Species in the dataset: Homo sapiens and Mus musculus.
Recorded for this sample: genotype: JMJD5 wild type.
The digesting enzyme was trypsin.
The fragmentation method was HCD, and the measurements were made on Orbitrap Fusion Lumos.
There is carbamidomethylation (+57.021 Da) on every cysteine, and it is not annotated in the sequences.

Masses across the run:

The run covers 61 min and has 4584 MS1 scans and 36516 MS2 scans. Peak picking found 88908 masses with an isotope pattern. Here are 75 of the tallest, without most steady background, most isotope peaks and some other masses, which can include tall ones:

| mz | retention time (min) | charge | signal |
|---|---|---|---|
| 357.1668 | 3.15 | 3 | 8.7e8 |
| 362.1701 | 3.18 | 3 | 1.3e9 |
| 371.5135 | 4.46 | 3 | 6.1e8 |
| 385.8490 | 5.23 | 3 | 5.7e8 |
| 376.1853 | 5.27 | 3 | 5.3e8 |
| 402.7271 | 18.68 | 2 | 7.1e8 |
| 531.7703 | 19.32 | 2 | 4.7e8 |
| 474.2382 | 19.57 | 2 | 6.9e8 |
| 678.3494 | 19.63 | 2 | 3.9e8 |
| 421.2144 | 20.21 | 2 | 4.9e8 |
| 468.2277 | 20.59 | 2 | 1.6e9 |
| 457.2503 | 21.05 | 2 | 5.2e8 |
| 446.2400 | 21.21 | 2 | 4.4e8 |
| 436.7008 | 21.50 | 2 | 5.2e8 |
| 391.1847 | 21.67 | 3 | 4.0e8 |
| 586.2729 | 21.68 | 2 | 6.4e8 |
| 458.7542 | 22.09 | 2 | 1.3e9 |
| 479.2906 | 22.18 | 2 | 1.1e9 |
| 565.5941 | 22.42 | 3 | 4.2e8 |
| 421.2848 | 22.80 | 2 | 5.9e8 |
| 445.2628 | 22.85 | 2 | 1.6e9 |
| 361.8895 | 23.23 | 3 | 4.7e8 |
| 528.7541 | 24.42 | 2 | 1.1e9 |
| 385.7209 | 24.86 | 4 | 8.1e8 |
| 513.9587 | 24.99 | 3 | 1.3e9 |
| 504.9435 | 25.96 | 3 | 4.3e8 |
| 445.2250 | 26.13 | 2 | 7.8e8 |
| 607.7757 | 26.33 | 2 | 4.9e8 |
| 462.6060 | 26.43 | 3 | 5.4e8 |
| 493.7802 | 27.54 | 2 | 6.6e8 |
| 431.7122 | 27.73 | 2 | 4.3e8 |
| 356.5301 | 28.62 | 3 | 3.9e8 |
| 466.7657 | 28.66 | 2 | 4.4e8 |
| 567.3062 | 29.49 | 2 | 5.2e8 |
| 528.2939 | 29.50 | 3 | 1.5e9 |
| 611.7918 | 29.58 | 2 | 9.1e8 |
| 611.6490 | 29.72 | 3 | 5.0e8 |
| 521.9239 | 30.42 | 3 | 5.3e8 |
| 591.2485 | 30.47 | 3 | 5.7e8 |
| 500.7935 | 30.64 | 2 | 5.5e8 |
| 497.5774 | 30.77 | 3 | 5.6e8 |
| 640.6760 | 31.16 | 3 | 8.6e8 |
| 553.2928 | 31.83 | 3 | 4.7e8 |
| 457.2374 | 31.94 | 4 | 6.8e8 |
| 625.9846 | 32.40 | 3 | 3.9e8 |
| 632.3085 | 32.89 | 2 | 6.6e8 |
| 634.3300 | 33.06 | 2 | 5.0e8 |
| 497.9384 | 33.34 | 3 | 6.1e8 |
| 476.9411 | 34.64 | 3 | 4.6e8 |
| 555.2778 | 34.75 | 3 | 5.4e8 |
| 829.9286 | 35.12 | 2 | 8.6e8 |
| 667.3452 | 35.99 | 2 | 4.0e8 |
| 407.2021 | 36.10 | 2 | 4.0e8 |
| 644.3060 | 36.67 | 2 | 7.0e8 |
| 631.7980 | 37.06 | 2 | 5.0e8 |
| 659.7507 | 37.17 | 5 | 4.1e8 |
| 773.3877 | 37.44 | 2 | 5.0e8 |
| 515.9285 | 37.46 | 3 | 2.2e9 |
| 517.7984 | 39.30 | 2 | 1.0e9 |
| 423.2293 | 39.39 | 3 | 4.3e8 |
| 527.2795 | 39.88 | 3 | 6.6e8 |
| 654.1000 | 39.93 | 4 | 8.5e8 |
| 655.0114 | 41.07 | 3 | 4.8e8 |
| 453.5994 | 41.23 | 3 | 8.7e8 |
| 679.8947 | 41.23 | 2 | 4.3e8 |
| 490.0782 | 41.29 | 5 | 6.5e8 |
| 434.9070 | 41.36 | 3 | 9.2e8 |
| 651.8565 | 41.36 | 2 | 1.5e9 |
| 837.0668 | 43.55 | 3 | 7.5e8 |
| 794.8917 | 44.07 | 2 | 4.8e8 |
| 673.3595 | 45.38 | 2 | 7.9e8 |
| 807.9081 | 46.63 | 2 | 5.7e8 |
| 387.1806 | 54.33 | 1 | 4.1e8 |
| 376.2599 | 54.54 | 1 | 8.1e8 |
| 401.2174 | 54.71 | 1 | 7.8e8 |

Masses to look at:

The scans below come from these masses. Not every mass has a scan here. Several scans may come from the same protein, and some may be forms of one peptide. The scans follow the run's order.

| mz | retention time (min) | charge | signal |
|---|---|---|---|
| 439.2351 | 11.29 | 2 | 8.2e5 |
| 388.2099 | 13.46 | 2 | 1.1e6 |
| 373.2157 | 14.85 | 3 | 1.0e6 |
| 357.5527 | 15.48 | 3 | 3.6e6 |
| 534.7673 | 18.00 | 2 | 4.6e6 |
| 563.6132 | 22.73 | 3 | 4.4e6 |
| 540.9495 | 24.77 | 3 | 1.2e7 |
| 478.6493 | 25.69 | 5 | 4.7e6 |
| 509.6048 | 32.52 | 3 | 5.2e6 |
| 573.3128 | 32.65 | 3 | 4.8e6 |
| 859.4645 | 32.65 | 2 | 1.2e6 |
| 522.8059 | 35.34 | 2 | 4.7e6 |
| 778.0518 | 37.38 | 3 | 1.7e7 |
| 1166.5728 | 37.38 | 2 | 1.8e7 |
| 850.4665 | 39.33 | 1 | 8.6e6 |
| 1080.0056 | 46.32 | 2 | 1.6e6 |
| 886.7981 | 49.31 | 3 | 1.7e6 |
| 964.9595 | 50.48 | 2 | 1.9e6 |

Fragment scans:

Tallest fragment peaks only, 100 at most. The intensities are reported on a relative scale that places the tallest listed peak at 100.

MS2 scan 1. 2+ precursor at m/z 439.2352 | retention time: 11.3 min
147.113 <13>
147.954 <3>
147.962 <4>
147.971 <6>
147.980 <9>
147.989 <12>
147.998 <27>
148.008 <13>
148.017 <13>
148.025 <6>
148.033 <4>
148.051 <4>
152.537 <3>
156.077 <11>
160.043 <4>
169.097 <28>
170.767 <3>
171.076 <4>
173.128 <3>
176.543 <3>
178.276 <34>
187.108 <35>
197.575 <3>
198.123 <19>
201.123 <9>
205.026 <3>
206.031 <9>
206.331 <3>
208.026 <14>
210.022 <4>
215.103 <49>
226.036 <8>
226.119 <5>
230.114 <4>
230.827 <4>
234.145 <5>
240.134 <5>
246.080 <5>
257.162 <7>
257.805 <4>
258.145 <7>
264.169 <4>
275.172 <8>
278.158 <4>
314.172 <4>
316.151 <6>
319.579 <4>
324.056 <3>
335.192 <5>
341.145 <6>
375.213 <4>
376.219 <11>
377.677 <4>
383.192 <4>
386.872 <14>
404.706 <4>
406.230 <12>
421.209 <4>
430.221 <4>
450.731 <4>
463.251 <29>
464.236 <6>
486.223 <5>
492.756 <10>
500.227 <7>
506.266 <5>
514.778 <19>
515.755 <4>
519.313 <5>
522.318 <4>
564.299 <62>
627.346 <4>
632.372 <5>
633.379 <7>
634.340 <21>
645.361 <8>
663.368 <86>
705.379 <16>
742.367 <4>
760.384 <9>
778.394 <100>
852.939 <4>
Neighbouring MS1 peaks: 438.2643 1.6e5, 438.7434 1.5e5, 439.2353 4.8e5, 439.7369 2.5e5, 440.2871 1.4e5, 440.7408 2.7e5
Rank 1: VDVTSTQK
P(correct): 0.99
From: Serine/threonine-protein kinase Nek4 (NEK4, P51957)
Fragment matches: y1 147.11; int VT-CO 173.13; a2 187.11; int VT 201.12; b2 215.10; int TQ 230.11; y2-H2O 257.16; y2-NH3 258.15; y2 275.17; b3 314.17; int DVT 316.15; y3 376.22; y4 463.25; y5 564.30; y6-H2O 645.36; y6 663.37; y7-H2O 760.38; y7 778.39

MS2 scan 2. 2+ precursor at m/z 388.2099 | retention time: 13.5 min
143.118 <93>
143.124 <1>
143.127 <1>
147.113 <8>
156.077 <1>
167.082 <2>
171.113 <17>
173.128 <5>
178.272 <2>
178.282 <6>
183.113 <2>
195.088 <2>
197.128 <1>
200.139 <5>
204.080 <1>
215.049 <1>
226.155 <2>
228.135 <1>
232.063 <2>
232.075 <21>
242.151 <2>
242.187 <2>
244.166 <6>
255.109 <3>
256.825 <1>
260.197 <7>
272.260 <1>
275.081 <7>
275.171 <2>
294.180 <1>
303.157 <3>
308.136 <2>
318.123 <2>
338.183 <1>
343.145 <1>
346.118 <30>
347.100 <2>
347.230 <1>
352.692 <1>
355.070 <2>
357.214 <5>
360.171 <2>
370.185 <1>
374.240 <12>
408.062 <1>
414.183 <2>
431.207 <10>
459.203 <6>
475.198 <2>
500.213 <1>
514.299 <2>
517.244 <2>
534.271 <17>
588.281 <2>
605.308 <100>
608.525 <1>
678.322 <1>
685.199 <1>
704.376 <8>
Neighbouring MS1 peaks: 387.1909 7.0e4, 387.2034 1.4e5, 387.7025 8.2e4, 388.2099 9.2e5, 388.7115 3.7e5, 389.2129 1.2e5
Rank 1: AVACNIK
P(correct): 0.99
From: A-kinase anchor protein 17A (AKAP17A, Q02040)
Fragment matches: a2 143.12; y1 147.11; b2 171.11; int NI-CO 200.14; int AC-CO 204.08; int NI 228.14; int AC 232.08; b3 242.15; y2-H2O 242.19; y2 260.20; int CN 275.08; y5 2+ 303.16; int ACN 346.12; y6 2+ 352.69; y3-NH3 357.21; y3 374.24; int ACNI 459.20; y4-NH3 517.24; y4 534.27; y5-NH3 588.28; y5 605.31; y6 704.38

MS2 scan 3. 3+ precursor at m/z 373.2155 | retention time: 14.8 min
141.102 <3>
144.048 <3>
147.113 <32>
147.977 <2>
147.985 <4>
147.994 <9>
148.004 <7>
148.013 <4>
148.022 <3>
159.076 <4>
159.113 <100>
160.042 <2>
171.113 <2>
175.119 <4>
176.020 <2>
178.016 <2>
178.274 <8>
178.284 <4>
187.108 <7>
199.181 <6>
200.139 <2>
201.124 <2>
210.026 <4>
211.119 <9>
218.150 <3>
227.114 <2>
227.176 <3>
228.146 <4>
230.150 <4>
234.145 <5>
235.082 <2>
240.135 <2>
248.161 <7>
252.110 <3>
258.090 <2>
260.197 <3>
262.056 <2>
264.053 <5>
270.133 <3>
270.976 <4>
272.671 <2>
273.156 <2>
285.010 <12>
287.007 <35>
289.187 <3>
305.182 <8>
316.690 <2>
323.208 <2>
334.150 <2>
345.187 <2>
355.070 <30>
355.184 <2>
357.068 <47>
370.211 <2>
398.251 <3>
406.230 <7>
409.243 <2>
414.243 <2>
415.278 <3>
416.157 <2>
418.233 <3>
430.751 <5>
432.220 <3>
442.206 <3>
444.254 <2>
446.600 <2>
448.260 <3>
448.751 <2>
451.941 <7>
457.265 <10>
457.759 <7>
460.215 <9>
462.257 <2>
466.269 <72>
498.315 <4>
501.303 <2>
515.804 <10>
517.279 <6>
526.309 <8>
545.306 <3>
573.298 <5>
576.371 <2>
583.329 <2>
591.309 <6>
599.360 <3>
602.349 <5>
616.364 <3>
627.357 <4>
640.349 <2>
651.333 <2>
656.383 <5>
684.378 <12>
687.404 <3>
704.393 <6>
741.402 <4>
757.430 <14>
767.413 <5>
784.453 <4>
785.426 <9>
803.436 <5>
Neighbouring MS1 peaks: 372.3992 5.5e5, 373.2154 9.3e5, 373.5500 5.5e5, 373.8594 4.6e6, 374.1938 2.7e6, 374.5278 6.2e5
Rank 1: SVARIGQTGTK
P(correct): 0.99
From: Cell division cycle protein 27 homolog (CDC27, P30260)
Fragment matches: y1 147.11; int TG 159.08; a2 159.11; int VA 171.11; b2 187.11; int AR 228.15; a3 230.15; b3-H2O 240.14; y2 248.16; y3 305.18; int ARIG 398.25; y4 406.23; b4 414.24; y8 2+ 430.75; y9-H2O 2+ 457.27; y9-NH3 2+ 457.76; y9 2+ 466.27; y10 2+ 515.80; y6-H2O 573.30; y6 591.31; y7 704.39

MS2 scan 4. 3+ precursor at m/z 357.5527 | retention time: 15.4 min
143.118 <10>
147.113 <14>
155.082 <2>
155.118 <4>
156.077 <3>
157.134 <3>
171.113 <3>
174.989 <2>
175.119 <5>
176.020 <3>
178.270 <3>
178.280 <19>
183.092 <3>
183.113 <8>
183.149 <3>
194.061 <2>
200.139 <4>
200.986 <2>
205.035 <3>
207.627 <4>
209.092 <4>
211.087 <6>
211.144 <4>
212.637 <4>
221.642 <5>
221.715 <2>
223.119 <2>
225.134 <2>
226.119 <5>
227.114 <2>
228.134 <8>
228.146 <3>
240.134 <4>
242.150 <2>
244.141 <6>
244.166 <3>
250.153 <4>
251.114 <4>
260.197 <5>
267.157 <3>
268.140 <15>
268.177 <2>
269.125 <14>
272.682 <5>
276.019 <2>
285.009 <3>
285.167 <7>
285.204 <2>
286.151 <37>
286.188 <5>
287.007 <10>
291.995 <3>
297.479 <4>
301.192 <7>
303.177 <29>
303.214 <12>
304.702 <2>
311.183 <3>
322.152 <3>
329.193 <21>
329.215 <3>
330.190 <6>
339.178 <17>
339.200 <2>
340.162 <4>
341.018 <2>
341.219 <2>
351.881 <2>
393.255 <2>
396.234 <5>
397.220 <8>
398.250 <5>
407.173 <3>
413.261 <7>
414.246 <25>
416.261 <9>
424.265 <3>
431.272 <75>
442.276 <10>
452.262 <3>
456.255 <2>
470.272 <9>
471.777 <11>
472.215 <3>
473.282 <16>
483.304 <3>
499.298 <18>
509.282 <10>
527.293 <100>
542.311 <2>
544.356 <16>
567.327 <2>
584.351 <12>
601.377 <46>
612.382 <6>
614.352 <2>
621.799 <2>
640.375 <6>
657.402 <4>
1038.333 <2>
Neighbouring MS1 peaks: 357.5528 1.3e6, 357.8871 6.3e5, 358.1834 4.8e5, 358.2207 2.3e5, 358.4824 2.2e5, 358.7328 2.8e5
Rank 1: ERALGLQRK
P(correct): 0.99
From: A-kinase anchor protein 17A (AKAP17A, Q02040)
Fragment matches: int LG-CO 143.12; y1 147.11; int LG 171.11; y3-NH3 2+ 207.63; int RA 228.15; int LQ 242.15; b2-H2O 268.14; b2-NH3 269.13; y4 2+ 272.68; int QR 285.17; y2-H2O 285.20; b2 286.15; y2-NH3 286.19; y5 2+ 301.19; y2 303.21; a3 329.19; b3-H2O 339.18; b3-NH3 340.16; parent-NH3 3+ 351.88; y7 2+ 393.26; int LQR 398.25; y3-H2O 413.26; y3-NH3 414.25; y3 431.27; a4 442.28; b4-H2O 452.26; b4 470.27; a5 499.30; b5-H2O 509.28; b5 527.29; y4 544.36; y5-NH3 584.35; y5 601.38; a6 612.38; b6 640.38

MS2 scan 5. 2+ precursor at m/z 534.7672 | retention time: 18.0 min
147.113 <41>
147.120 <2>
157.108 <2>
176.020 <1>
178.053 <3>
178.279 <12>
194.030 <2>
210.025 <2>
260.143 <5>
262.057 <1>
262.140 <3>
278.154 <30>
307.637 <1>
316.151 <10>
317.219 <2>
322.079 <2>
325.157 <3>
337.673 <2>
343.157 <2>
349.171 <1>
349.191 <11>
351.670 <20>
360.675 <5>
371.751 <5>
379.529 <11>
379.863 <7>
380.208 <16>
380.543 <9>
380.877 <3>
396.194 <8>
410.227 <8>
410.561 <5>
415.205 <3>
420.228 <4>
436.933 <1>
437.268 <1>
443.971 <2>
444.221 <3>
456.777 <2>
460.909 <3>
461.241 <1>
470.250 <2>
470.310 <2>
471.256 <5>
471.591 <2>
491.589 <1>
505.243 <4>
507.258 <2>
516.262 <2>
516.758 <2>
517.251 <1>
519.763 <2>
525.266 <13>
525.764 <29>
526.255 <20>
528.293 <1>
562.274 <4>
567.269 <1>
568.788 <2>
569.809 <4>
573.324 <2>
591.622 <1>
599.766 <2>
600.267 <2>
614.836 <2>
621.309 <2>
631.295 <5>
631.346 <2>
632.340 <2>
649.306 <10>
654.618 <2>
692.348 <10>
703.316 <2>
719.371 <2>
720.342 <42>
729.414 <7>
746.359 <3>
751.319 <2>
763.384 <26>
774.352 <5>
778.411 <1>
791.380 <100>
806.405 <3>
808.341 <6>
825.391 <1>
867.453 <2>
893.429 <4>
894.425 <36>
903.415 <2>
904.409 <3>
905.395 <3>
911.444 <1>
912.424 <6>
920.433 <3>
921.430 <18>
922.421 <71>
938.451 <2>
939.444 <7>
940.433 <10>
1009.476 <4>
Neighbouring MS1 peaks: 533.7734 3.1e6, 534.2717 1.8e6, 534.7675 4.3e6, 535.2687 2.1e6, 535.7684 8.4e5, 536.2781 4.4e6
Rank 1: RSGNFSAAMK
P(correct): 0.99
From: Protein SON (SON, P18583)
Fragment matches: y1 147.11; y2-H2O 260.14; y2 278.15; b6-H2O 2+ 316.15; b6 2+ 325.16; y3 349.19; b7-H2O 2+ 351.67; b7 2+ 360.68; b8 2+ 396.19; b4 415.21; y4 420.23; y5 507.26; parent-H2O 2+ 525.76; parent-NH3 2+ 526.26; b5 562.27; a6 621.31; b6-H2O 631.30; b6 649.31; a7 692.35; b7-NH3 703.32; b7 720.34; a8 763.38; b8-NH3 774.35; b8 791.38; y8 825.39; a9 894.43; b9-H2O 904.41; b9-NH3 905.40; y9 912.42; b9 922.42

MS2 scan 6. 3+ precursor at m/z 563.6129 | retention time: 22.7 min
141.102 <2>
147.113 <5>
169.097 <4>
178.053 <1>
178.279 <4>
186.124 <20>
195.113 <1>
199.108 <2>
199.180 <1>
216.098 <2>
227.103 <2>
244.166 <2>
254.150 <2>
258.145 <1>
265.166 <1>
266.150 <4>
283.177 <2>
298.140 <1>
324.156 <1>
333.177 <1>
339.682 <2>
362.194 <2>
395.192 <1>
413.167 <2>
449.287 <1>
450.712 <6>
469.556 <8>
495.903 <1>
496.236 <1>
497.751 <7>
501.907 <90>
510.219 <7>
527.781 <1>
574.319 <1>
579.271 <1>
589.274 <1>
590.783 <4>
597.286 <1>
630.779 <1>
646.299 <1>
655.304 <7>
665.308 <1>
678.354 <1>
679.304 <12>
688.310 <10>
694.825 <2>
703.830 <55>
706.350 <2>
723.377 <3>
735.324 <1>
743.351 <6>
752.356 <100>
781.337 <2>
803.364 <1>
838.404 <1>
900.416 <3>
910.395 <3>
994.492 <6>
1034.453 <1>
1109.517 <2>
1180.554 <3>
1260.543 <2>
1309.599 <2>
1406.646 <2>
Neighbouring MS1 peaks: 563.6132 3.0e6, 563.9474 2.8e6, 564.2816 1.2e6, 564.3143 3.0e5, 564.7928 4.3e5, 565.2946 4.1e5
Rank 1: GKPPEADGVDRSFGEK
P(correct): 0.99
From: Tight junction protein 1 (TJP1, Q07157)
Fragment matches: y1 147.11; b2-NH3 169.10; b2 186.12; int PP 195.11; int PE-CO 199.11; int PE 227.10; y2-H2O 258.15; b3-H2O 265.17; b3-NH3 266.15; b3 283.18; int PEA 298.14; int PPE 324.16; y3 333.18; y6 2+ 362.19; int PPEA 395.19; int PEAD 413.17; y13 3+ 469.56; y9 2+ 497.75; y14 3+ 501.91; int PPEAD 510.22; y11 2+ 590.78; y12-H2O 2+ 646.30; y12 2+ 655.30; y13-H2O 2+ 694.83; y13 2+ 703.83; y6-NH3 706.35; y6 723.38; b8-NH3 735.32; y14-H2O 2+ 743.35; b8 752.36; y7 838.40; y9 994.49; y10 1109.52; y11 1180.55; y12 1309.60; y13 1406.65

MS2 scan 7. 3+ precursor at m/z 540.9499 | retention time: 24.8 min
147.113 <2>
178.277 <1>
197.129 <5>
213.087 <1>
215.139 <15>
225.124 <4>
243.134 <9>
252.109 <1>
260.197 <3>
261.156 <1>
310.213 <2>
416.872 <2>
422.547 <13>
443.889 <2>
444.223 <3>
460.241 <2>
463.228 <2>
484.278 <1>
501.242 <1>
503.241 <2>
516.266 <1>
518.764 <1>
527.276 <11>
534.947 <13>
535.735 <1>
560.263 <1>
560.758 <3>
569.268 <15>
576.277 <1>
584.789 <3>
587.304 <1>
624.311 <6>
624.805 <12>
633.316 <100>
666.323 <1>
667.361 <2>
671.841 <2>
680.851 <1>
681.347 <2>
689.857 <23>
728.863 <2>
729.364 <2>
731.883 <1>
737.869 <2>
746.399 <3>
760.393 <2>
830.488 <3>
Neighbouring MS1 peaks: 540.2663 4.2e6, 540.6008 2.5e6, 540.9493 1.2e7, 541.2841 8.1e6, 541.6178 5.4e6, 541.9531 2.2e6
Rank 1: ELIPDTSRRYENK
P(correct): 0.50
Next best: ELLPDTSRRYENK (0.50)
The I/L forms fit the peaks equally well.
From: Nuclear cap-binding protein subunit 3 (NCBP3, Q53F19)
Fragment matches (top candidate): y1 147.11; int PD 213.09; a2 215.14; b2-H2O 225.12; b2 243.13; y2 261.16; y10 3+ 422.55; y11 3+ 460.24; y8-NH3 2+ 518.76; y8 2+ 527.28; parent-H2O 3+ 534.95; y9-NH3 2+ 576.28; y9 2+ 584.79; y10-H2O 2+ 624.31; y10-NH3 2+ 624.81; y10 2+ 633.32; b11-H2O 2+ 671.84; b11 2+ 680.85; y11-NH3 2+ 681.35; y11 2+ 689.86; b12-H2O 2+ 728.86; b12-H2O 2+ 13C 729.36; b12 2+ 737.87; y12 2+ 746.40

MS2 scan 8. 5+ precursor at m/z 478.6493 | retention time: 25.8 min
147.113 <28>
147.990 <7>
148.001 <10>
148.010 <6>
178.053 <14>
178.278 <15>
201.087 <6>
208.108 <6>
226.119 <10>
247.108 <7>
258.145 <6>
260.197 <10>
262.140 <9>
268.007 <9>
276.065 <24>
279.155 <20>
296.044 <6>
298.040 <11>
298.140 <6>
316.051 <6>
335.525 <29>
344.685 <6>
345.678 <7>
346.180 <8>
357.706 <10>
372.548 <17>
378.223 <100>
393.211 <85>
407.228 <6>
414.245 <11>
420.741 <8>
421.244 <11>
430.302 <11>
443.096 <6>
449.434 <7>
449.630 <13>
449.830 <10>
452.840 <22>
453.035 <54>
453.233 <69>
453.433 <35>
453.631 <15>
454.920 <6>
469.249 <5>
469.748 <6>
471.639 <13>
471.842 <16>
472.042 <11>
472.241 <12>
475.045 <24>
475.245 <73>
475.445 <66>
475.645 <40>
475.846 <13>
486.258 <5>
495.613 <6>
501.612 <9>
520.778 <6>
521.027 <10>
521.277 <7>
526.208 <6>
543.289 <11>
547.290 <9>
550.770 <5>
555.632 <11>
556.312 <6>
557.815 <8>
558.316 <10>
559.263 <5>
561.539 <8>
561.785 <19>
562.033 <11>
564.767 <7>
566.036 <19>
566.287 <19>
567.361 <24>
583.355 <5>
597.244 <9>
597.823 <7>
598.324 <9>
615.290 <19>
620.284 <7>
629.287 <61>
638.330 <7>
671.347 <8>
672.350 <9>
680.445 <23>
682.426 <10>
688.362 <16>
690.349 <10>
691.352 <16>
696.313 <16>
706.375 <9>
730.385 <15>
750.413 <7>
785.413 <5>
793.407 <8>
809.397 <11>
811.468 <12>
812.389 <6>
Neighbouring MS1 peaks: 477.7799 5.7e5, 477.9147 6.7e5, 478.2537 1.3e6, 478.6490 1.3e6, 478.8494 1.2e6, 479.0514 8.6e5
Rank 1: unidentified

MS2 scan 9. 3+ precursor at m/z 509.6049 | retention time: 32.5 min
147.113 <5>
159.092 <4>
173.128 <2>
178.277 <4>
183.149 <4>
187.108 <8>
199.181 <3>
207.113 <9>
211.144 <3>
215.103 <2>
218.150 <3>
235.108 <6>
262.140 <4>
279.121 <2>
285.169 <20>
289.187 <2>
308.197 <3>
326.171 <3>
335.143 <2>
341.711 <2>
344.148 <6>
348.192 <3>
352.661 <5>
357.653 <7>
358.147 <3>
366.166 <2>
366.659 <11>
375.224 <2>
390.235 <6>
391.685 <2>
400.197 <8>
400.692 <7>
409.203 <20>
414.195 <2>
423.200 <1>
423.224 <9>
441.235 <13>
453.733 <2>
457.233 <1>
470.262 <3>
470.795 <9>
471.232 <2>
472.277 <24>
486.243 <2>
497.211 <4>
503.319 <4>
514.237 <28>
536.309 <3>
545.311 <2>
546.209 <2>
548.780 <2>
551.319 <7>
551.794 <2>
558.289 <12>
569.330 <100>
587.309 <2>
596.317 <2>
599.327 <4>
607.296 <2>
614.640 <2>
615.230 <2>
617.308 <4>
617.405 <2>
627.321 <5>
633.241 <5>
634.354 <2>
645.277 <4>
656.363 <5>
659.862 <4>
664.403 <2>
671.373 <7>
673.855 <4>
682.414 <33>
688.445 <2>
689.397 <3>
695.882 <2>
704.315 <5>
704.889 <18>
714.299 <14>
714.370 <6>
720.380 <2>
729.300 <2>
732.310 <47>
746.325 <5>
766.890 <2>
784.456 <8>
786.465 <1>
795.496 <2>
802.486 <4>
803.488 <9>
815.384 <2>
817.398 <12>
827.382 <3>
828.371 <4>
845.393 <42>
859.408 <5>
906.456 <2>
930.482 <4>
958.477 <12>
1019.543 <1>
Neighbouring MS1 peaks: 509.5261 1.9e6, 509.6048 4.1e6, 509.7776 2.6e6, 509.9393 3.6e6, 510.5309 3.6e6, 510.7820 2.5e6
Rank 1: VCRDNSILPPLDK
P(correct): 0.99
From: Tight junction protein 1 (TJP1, Q07157)
Fragment matches: y1 147.11; int LP-CO 183.15; int LP 211.14; y2 262.14; y5 2+ 285.17; int LPP 308.20; int PLD 326.17; y6 2+ 341.71; b6-H2O 2+ 357.65; b6-NH3 2+ 358.15; b6 2+ 366.66; y3 375.22; b7-H2O 2+ 414.20; b7 2+ 423.20; int PPLD 423.22; b8-NH3 2+ 471.23; y4 472.28; int CRDN 546.21; y5-H2O 551.32; y5 569.33; y11 2+ 634.35; b5 645.28; y6-H2O 664.40; y6 682.41; a6 704.32; b6-H2O 714.30; y12 2+ 714.37; b6 732.31; y7 795.50; a7 817.40; b7-H2O 827.38; b7-NH3 828.37; b7 845.39; a8 930.48; b8 958.48

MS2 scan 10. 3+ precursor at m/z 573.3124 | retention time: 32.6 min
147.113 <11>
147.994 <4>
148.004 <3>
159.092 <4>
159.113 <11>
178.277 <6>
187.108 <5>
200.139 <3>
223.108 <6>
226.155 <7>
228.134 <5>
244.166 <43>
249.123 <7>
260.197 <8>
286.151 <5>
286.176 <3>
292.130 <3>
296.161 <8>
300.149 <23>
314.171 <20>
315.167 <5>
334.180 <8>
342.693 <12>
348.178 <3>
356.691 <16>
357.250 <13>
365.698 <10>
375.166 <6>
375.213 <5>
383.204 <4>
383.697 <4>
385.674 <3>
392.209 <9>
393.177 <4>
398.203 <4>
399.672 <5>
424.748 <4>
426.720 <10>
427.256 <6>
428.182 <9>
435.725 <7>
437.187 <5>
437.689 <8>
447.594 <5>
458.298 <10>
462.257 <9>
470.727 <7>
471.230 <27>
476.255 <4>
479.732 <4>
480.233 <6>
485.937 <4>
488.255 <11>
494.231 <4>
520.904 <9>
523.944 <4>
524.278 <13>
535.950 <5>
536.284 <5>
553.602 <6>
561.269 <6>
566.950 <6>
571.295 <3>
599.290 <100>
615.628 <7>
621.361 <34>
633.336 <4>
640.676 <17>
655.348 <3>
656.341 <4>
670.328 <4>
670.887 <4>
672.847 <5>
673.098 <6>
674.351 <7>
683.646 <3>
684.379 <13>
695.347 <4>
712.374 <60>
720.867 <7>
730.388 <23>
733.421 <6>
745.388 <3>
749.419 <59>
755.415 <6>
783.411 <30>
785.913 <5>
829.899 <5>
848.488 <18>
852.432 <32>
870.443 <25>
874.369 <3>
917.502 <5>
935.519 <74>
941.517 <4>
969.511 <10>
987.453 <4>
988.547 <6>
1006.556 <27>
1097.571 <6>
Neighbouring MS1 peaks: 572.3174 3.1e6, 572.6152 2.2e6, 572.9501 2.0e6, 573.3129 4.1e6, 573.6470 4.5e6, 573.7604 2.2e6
Rank 1: NRAEQLASVQYTLPK
P(correct): 0.99
From: Tight junction protein 1 (TJP1, Q07157)
Fragment matches: y1 147.11; int SV-CO 159.11; int SV 187.11; int VQ-CO 200.14; y2-H2O 226.16; int VQ 228.13; y2 244.17; int QY 292.13; b5 2+ 300.15; int SVQ 315.17; b6-NH3 2+ 348.18; b6 2+ 356.69; y3 357.25; int QYT-H2O 375.17; y6 2+ 375.21; b7-H2O 2+ 383.20; b7-NH3 2+ 383.70; b7 2+ 392.21; int QYT 393.18; y7 2+ 424.75; b8-H2O 2+ 426.72; b8 2+ 435.73; y4 458.30; b4 471.23; b9-H2O 2+ 476.26; a5 571.30; b5 599.29; y5 621.36; a6 684.38; b6-NH3 695.35; b6 712.37; y6 749.42; a7 755.42; b7 783.41; y7 848.49; b8-H2O 852.43; b8 870.44; y8-H2O 917.50; y8 935.52; a9 941.52; b9 969.51; y9-H2O 988.55; y9 1006.56; b10 1097.57

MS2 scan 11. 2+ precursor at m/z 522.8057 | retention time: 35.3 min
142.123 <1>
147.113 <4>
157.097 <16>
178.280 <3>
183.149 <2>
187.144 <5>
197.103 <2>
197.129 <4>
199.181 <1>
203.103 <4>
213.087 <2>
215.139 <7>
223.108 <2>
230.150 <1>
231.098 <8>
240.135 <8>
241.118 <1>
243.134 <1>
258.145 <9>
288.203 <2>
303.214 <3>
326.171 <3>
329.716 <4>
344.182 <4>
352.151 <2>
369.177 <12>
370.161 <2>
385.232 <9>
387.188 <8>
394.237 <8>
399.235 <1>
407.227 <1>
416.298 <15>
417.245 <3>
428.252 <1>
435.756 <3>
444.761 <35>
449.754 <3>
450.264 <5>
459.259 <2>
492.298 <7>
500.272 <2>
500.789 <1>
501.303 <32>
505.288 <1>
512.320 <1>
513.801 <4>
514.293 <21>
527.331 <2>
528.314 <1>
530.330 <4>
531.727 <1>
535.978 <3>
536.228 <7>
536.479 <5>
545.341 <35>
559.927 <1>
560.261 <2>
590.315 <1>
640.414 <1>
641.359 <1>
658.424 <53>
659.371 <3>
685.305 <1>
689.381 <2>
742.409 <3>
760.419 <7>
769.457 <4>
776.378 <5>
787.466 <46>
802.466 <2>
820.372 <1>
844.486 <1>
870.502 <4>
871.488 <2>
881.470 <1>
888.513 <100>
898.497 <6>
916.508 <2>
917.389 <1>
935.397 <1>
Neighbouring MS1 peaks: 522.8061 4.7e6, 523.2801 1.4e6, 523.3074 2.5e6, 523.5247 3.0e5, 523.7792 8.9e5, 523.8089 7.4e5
Rank 1: KEELERLK
P(correct): 0.98
From: Nucleolar MIF4G domain-containing protein 1 (NOM1, Q5C9Z4) (or a close relative)
Fragment matches: y1 147.11; int EL-CO 215.14; a2 230.15; b2-H2O 240.14; b2-NH3 241.12; int EL 243.13; b2 258.15; y5 2+ 329.72; b3-H2O 369.18; b3-NH3 370.16; y6-H2O 2+ 385.23; b3 387.19; y6 2+ 394.24; int LER 399.24; y3 416.30; b7 2+ 449.75; b4 500.27; int LERL 512.32; parent-H2O 2+ 513.80; parent-NH3 2+ 514.29; y4-H2O 527.33; y4-NH3 528.31; y4 545.34; y5-H2O 640.41; y5 658.42; y6-H2O 769.46; y6 787.47; a7 870.50; b7-NH3 881.47; b7 898.50; y7 916.51

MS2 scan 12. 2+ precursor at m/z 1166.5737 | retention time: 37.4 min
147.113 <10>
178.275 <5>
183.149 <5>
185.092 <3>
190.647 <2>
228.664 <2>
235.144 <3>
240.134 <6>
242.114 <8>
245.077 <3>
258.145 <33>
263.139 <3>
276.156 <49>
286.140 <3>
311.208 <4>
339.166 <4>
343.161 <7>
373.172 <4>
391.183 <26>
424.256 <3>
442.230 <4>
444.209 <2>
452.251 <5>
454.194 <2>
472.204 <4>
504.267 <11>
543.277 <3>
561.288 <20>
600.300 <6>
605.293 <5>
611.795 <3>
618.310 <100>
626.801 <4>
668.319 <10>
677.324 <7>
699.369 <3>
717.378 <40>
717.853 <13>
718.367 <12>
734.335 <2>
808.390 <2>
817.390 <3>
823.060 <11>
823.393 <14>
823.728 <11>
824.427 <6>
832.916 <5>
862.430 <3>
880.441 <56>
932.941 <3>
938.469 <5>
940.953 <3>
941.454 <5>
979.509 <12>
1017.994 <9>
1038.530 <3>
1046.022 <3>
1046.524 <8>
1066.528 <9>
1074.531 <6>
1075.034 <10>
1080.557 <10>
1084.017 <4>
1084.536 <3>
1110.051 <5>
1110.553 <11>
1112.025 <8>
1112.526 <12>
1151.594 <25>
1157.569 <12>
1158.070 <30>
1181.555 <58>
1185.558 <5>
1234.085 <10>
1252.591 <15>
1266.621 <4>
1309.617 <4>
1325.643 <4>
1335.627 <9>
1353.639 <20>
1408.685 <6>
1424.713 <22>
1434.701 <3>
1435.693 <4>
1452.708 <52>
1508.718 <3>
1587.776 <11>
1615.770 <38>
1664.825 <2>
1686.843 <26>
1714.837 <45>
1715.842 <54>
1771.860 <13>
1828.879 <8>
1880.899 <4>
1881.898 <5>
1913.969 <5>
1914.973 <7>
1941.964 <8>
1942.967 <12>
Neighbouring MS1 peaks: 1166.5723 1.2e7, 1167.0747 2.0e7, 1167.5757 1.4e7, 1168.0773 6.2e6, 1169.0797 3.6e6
Rank 1: (ac)-AAGPISERNQDATVYVGGLDEK
P(correct): 0.99
From: Splicing factor 3B subunit 4 (SF3B4, Q15427)
Fragment matches: y1 147.11; b2 185.09; int VY-CO 235.14; b3 242.11; int DE 245.08; y2-H2O 258.15; int VY 263.14; y2 276.16; int GLD 286.14; b4 339.17; int GGLD 343.16; y3-H2O 373.17; y3 391.18; a5 424.26; b5 452.25; y4 504.27; y5-H2O 543.28; y5 561.29; y6-H2O 600.30; y6 618.31; b12 2+ 626.80; b7 668.32; b13 2+ 677.32; y7-H2O 699.37; y7 717.38; b14-H2O 2+ 717.85; b15 2+ 808.39; b8 824.43; y15 2+ 832.92; y8-H2O 862.43; y8 880.44; b9 938.47; y17 2+ 940.95; y17 2+ 13C 941.45; y9 979.51; a10 1038.53; y19 2+ 1046.02; y19 2+ 13C 1046.52; b10 1066.53; y20 2+ 1074.53; y20 2+ 13C 1075.03; y10 1080.56; y21 2+ 1110.05; y21 2+ 13C 1110.55; y11 1151.59; parent-H2O 2+ 1157.57; parent-NH3 2+ 1158.07; b11 1181.56; b12 1252.59; y12 1266.62; a13 1325.64; b13-H2O 1335.63; b13 1353.64; a14 1424.71; b14-H2O 1434.70; b14-NH3 1435.69; b14 1452.71; y14 1508.72; a15 1587.78; b15 1615.77; y15 1664.83; a16 1686.84; b16 1714.84; b16 13C 1715.84; b17 1771.86; b18 1828.88; y17 1880.90; y17 13C 1881.90; a19 1913.97; a19 13C 1914.97; b19 1941.96; b19 13C 1942.97

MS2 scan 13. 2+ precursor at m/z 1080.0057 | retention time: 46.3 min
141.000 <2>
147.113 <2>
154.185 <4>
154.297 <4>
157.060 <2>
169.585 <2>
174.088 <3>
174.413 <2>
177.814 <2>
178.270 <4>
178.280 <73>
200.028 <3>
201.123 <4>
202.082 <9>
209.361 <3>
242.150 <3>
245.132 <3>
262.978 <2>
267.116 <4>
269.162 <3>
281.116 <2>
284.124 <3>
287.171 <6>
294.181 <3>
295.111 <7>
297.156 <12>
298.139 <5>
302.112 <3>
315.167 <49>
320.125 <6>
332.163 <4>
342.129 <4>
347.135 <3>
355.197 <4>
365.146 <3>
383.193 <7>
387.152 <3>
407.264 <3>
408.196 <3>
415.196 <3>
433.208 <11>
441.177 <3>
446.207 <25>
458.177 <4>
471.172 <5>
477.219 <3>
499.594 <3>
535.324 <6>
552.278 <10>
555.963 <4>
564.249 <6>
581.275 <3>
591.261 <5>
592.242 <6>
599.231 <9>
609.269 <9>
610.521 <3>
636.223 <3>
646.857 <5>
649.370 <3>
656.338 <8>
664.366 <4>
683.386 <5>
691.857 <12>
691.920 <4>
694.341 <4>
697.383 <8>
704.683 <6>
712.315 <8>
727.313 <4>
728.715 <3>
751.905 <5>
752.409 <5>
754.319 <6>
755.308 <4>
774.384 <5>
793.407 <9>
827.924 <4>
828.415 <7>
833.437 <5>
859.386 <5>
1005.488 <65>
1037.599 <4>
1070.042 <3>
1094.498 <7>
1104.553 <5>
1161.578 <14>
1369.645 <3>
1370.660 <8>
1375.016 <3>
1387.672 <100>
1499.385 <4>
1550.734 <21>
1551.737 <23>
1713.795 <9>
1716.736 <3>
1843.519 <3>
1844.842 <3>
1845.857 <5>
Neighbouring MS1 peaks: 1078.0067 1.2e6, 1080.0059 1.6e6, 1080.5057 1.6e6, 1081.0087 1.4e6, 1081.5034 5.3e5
Rank 1: NSLMYYPEGVPDEEQLFK
P(correct): 0.99
From: Splicing factor ESS-2 homolog (ESS2, Q96DF8)
Fragment matches: y1 147.11; a2 174.09; int SL 201.12; b2 202.08; int QL 242.15; int LM 245.13; int MY-CO 267.12; int PEG 284.12; a3 287.17; y2 294.18; int MY 295.11; b3-H2O 297.16; b3-NH3 298.14; b3 315.17; int SLM 332.16; int PDE 342.13; int PEGV 383.19; int EEQ 387.15; y3 407.26; int LMY 408.20; b4 446.21; int MYY 458.18; int PDEE 471.17; y4 535.32; a5 581.28; b5-H2O 591.26; b5-NH3 592.24; int PDEEQ 599.23; b5 609.27; y5 664.37; y12 2+ 694.34; int PDEEQL 712.32; b6-H2O 754.32; b6-NH3 755.31; y6 793.41; y8 1005.49; y9 1104.55; y10 1161.58; y12 1387.67; y13 1550.73; y13 13C 1551.74; y14 1713.80; y15 1844.84; y15 13C 1845.86

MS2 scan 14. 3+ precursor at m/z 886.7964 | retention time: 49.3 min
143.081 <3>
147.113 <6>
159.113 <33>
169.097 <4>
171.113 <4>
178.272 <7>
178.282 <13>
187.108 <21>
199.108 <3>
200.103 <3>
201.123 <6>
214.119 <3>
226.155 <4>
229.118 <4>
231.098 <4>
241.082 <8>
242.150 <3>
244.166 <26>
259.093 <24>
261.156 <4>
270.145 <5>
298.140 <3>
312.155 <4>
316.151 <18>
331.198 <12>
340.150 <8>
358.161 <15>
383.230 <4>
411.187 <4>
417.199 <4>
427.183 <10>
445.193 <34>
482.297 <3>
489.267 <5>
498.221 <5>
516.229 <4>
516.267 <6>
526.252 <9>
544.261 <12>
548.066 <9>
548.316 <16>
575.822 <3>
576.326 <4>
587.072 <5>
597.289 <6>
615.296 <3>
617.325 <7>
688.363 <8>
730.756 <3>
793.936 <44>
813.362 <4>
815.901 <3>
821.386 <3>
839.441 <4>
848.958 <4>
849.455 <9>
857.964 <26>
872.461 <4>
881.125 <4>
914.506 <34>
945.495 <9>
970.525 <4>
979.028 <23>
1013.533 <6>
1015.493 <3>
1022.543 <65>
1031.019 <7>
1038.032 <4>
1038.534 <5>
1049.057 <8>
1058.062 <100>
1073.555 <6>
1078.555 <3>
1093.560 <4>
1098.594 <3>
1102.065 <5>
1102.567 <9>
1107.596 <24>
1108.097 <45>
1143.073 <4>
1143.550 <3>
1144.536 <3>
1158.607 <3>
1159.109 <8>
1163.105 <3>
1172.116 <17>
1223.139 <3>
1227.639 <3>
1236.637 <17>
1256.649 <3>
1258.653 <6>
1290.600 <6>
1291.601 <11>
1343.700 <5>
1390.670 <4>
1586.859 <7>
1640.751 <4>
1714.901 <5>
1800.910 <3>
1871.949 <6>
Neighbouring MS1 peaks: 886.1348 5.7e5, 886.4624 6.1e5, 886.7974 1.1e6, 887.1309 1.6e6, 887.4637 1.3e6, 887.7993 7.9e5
Rank 1: SVEEVASEIQPFLRGAGSIAGASASPK
P(correct): 0.99
From: Desmoplakin (DSP, P15924)
Fragment matches: y1 147.11; a2 159.11; b2-H2O 169.10; int VA 171.11; b2 187.11; int AGA 200.10; int SI 201.12; y2-H2O 226.16; int VE 229.12; int EE-CO 231.10; int EE-H2O 241.08; int IQ 242.15; y2 244.17; int EE 259.09; b3-H2O 298.14; b3 316.15; y3 331.20; int VEE-H2O 340.15; int VEE 358.16; a4 417.20; b4-H2O 427.18; b4 445.19; y5 489.27; a5 516.27; b5-H2O 526.25; b5 544.26; b6-H2O 597.29; b6 615.30; y7 617.33; y8 688.36; y17 2+ 793.94; b8-H2O 813.36; y18-H2O 2+ 848.96; y18-NH3 2+ 849.46; y18 2+ 857.96; parent-NH3 3+ 881.13; y19 2+ 914.51; y11 945.50; y20 2+ 979.03; y21-H2O 2+ 1013.53; y21 2+ 1022.54; y22-H2O 2+ 1049.06; y22 2+ 1058.06; y13 1073.56; y23-H2O 2+ 1098.59; y23 2+ 1107.60; y23 2+ 13C 1108.10; y24-H2O 2+ 1163.11; y24 2+ 1172.12; y25-H2O 2+ 1227.64; y25 2+ 1236.64; y17 1586.86

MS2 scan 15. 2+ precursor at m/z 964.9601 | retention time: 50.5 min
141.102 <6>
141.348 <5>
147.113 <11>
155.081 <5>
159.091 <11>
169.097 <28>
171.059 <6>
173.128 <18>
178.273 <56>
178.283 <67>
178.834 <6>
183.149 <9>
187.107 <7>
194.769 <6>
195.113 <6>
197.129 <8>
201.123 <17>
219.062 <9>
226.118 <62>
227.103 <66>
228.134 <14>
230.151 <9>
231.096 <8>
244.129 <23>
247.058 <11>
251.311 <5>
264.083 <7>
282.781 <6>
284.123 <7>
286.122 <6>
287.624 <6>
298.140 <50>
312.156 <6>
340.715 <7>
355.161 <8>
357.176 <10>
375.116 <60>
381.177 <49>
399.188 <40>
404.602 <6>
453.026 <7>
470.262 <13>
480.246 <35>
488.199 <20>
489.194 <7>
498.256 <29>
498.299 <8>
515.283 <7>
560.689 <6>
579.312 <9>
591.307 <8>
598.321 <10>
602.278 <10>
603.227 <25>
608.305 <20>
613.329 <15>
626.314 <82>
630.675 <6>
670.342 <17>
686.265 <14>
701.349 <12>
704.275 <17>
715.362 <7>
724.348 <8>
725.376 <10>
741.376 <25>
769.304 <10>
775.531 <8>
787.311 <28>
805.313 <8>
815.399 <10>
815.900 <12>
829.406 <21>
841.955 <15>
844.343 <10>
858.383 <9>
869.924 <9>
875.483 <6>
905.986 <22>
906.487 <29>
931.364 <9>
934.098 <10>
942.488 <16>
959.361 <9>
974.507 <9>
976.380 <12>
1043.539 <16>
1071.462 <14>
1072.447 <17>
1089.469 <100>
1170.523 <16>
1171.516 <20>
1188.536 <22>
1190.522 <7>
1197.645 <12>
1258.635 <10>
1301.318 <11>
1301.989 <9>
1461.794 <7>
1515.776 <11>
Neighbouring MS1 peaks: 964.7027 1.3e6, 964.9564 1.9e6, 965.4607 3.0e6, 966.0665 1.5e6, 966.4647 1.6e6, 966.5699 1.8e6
Rank 1: no confident match

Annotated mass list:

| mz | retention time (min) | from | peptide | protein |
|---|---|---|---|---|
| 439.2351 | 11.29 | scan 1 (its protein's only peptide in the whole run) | VDVTSTQK | NEK4 (rests on one peptide) |
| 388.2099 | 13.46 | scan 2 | AVACNIK | AKAP17A |
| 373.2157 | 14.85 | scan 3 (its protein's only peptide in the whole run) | SVARIGQTGTK | CDC27 (rests on one peptide) |
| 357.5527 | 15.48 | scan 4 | ERALGLQRK | AKAP17A |
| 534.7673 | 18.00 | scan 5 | RSGNFSAAMK | SON |
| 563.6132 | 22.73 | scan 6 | GKPPEADGVDRSFGEK | TJP1 |
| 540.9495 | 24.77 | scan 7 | ELIPDTSRRYENK (I or L uncertain) | NCBP3 |
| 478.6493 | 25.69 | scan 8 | unassigned | - |
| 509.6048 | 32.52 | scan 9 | VCRDNSILPPLDK | TJP1 |
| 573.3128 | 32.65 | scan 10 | NRAEQLASVQYTLPK | TJP1 |
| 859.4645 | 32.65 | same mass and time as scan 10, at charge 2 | NRAEQLASVQYTLPK | TJP1 |
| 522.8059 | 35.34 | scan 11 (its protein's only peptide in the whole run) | KEELERLK | NOM1 (or a close relative) (rests on one peptide) |
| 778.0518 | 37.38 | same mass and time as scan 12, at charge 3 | (ac)-AAGPISERNQDATVYVGGLDEK | SF3B4 |
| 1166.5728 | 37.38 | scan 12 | (ac)-AAGPISERNQDATVYVGGLDEK | SF3B4 |
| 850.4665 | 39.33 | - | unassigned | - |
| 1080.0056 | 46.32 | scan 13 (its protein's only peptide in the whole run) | NSLMYYPEGVPDEEQLFK | ESS2 (rests on one peptide) |
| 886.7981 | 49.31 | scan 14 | SVEEVASEIQPFLRGAGSIAGASASPK | DSP |
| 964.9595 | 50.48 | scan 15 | unassigned | - |

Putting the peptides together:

- Scans 2 and 4: 2 peptides of A-kinase anchor protein 17A (AKAP17A, Q02040). These scans cover residues 248-254 and 422-430 of its 695 residues.
- Scans 6, 9 and 10: 3 peptides of Tight junction protein 1 (TJP1, Q07157). These scans cover residues 578-592, 1402-1417 and 1675-1687 of its 1748 residues.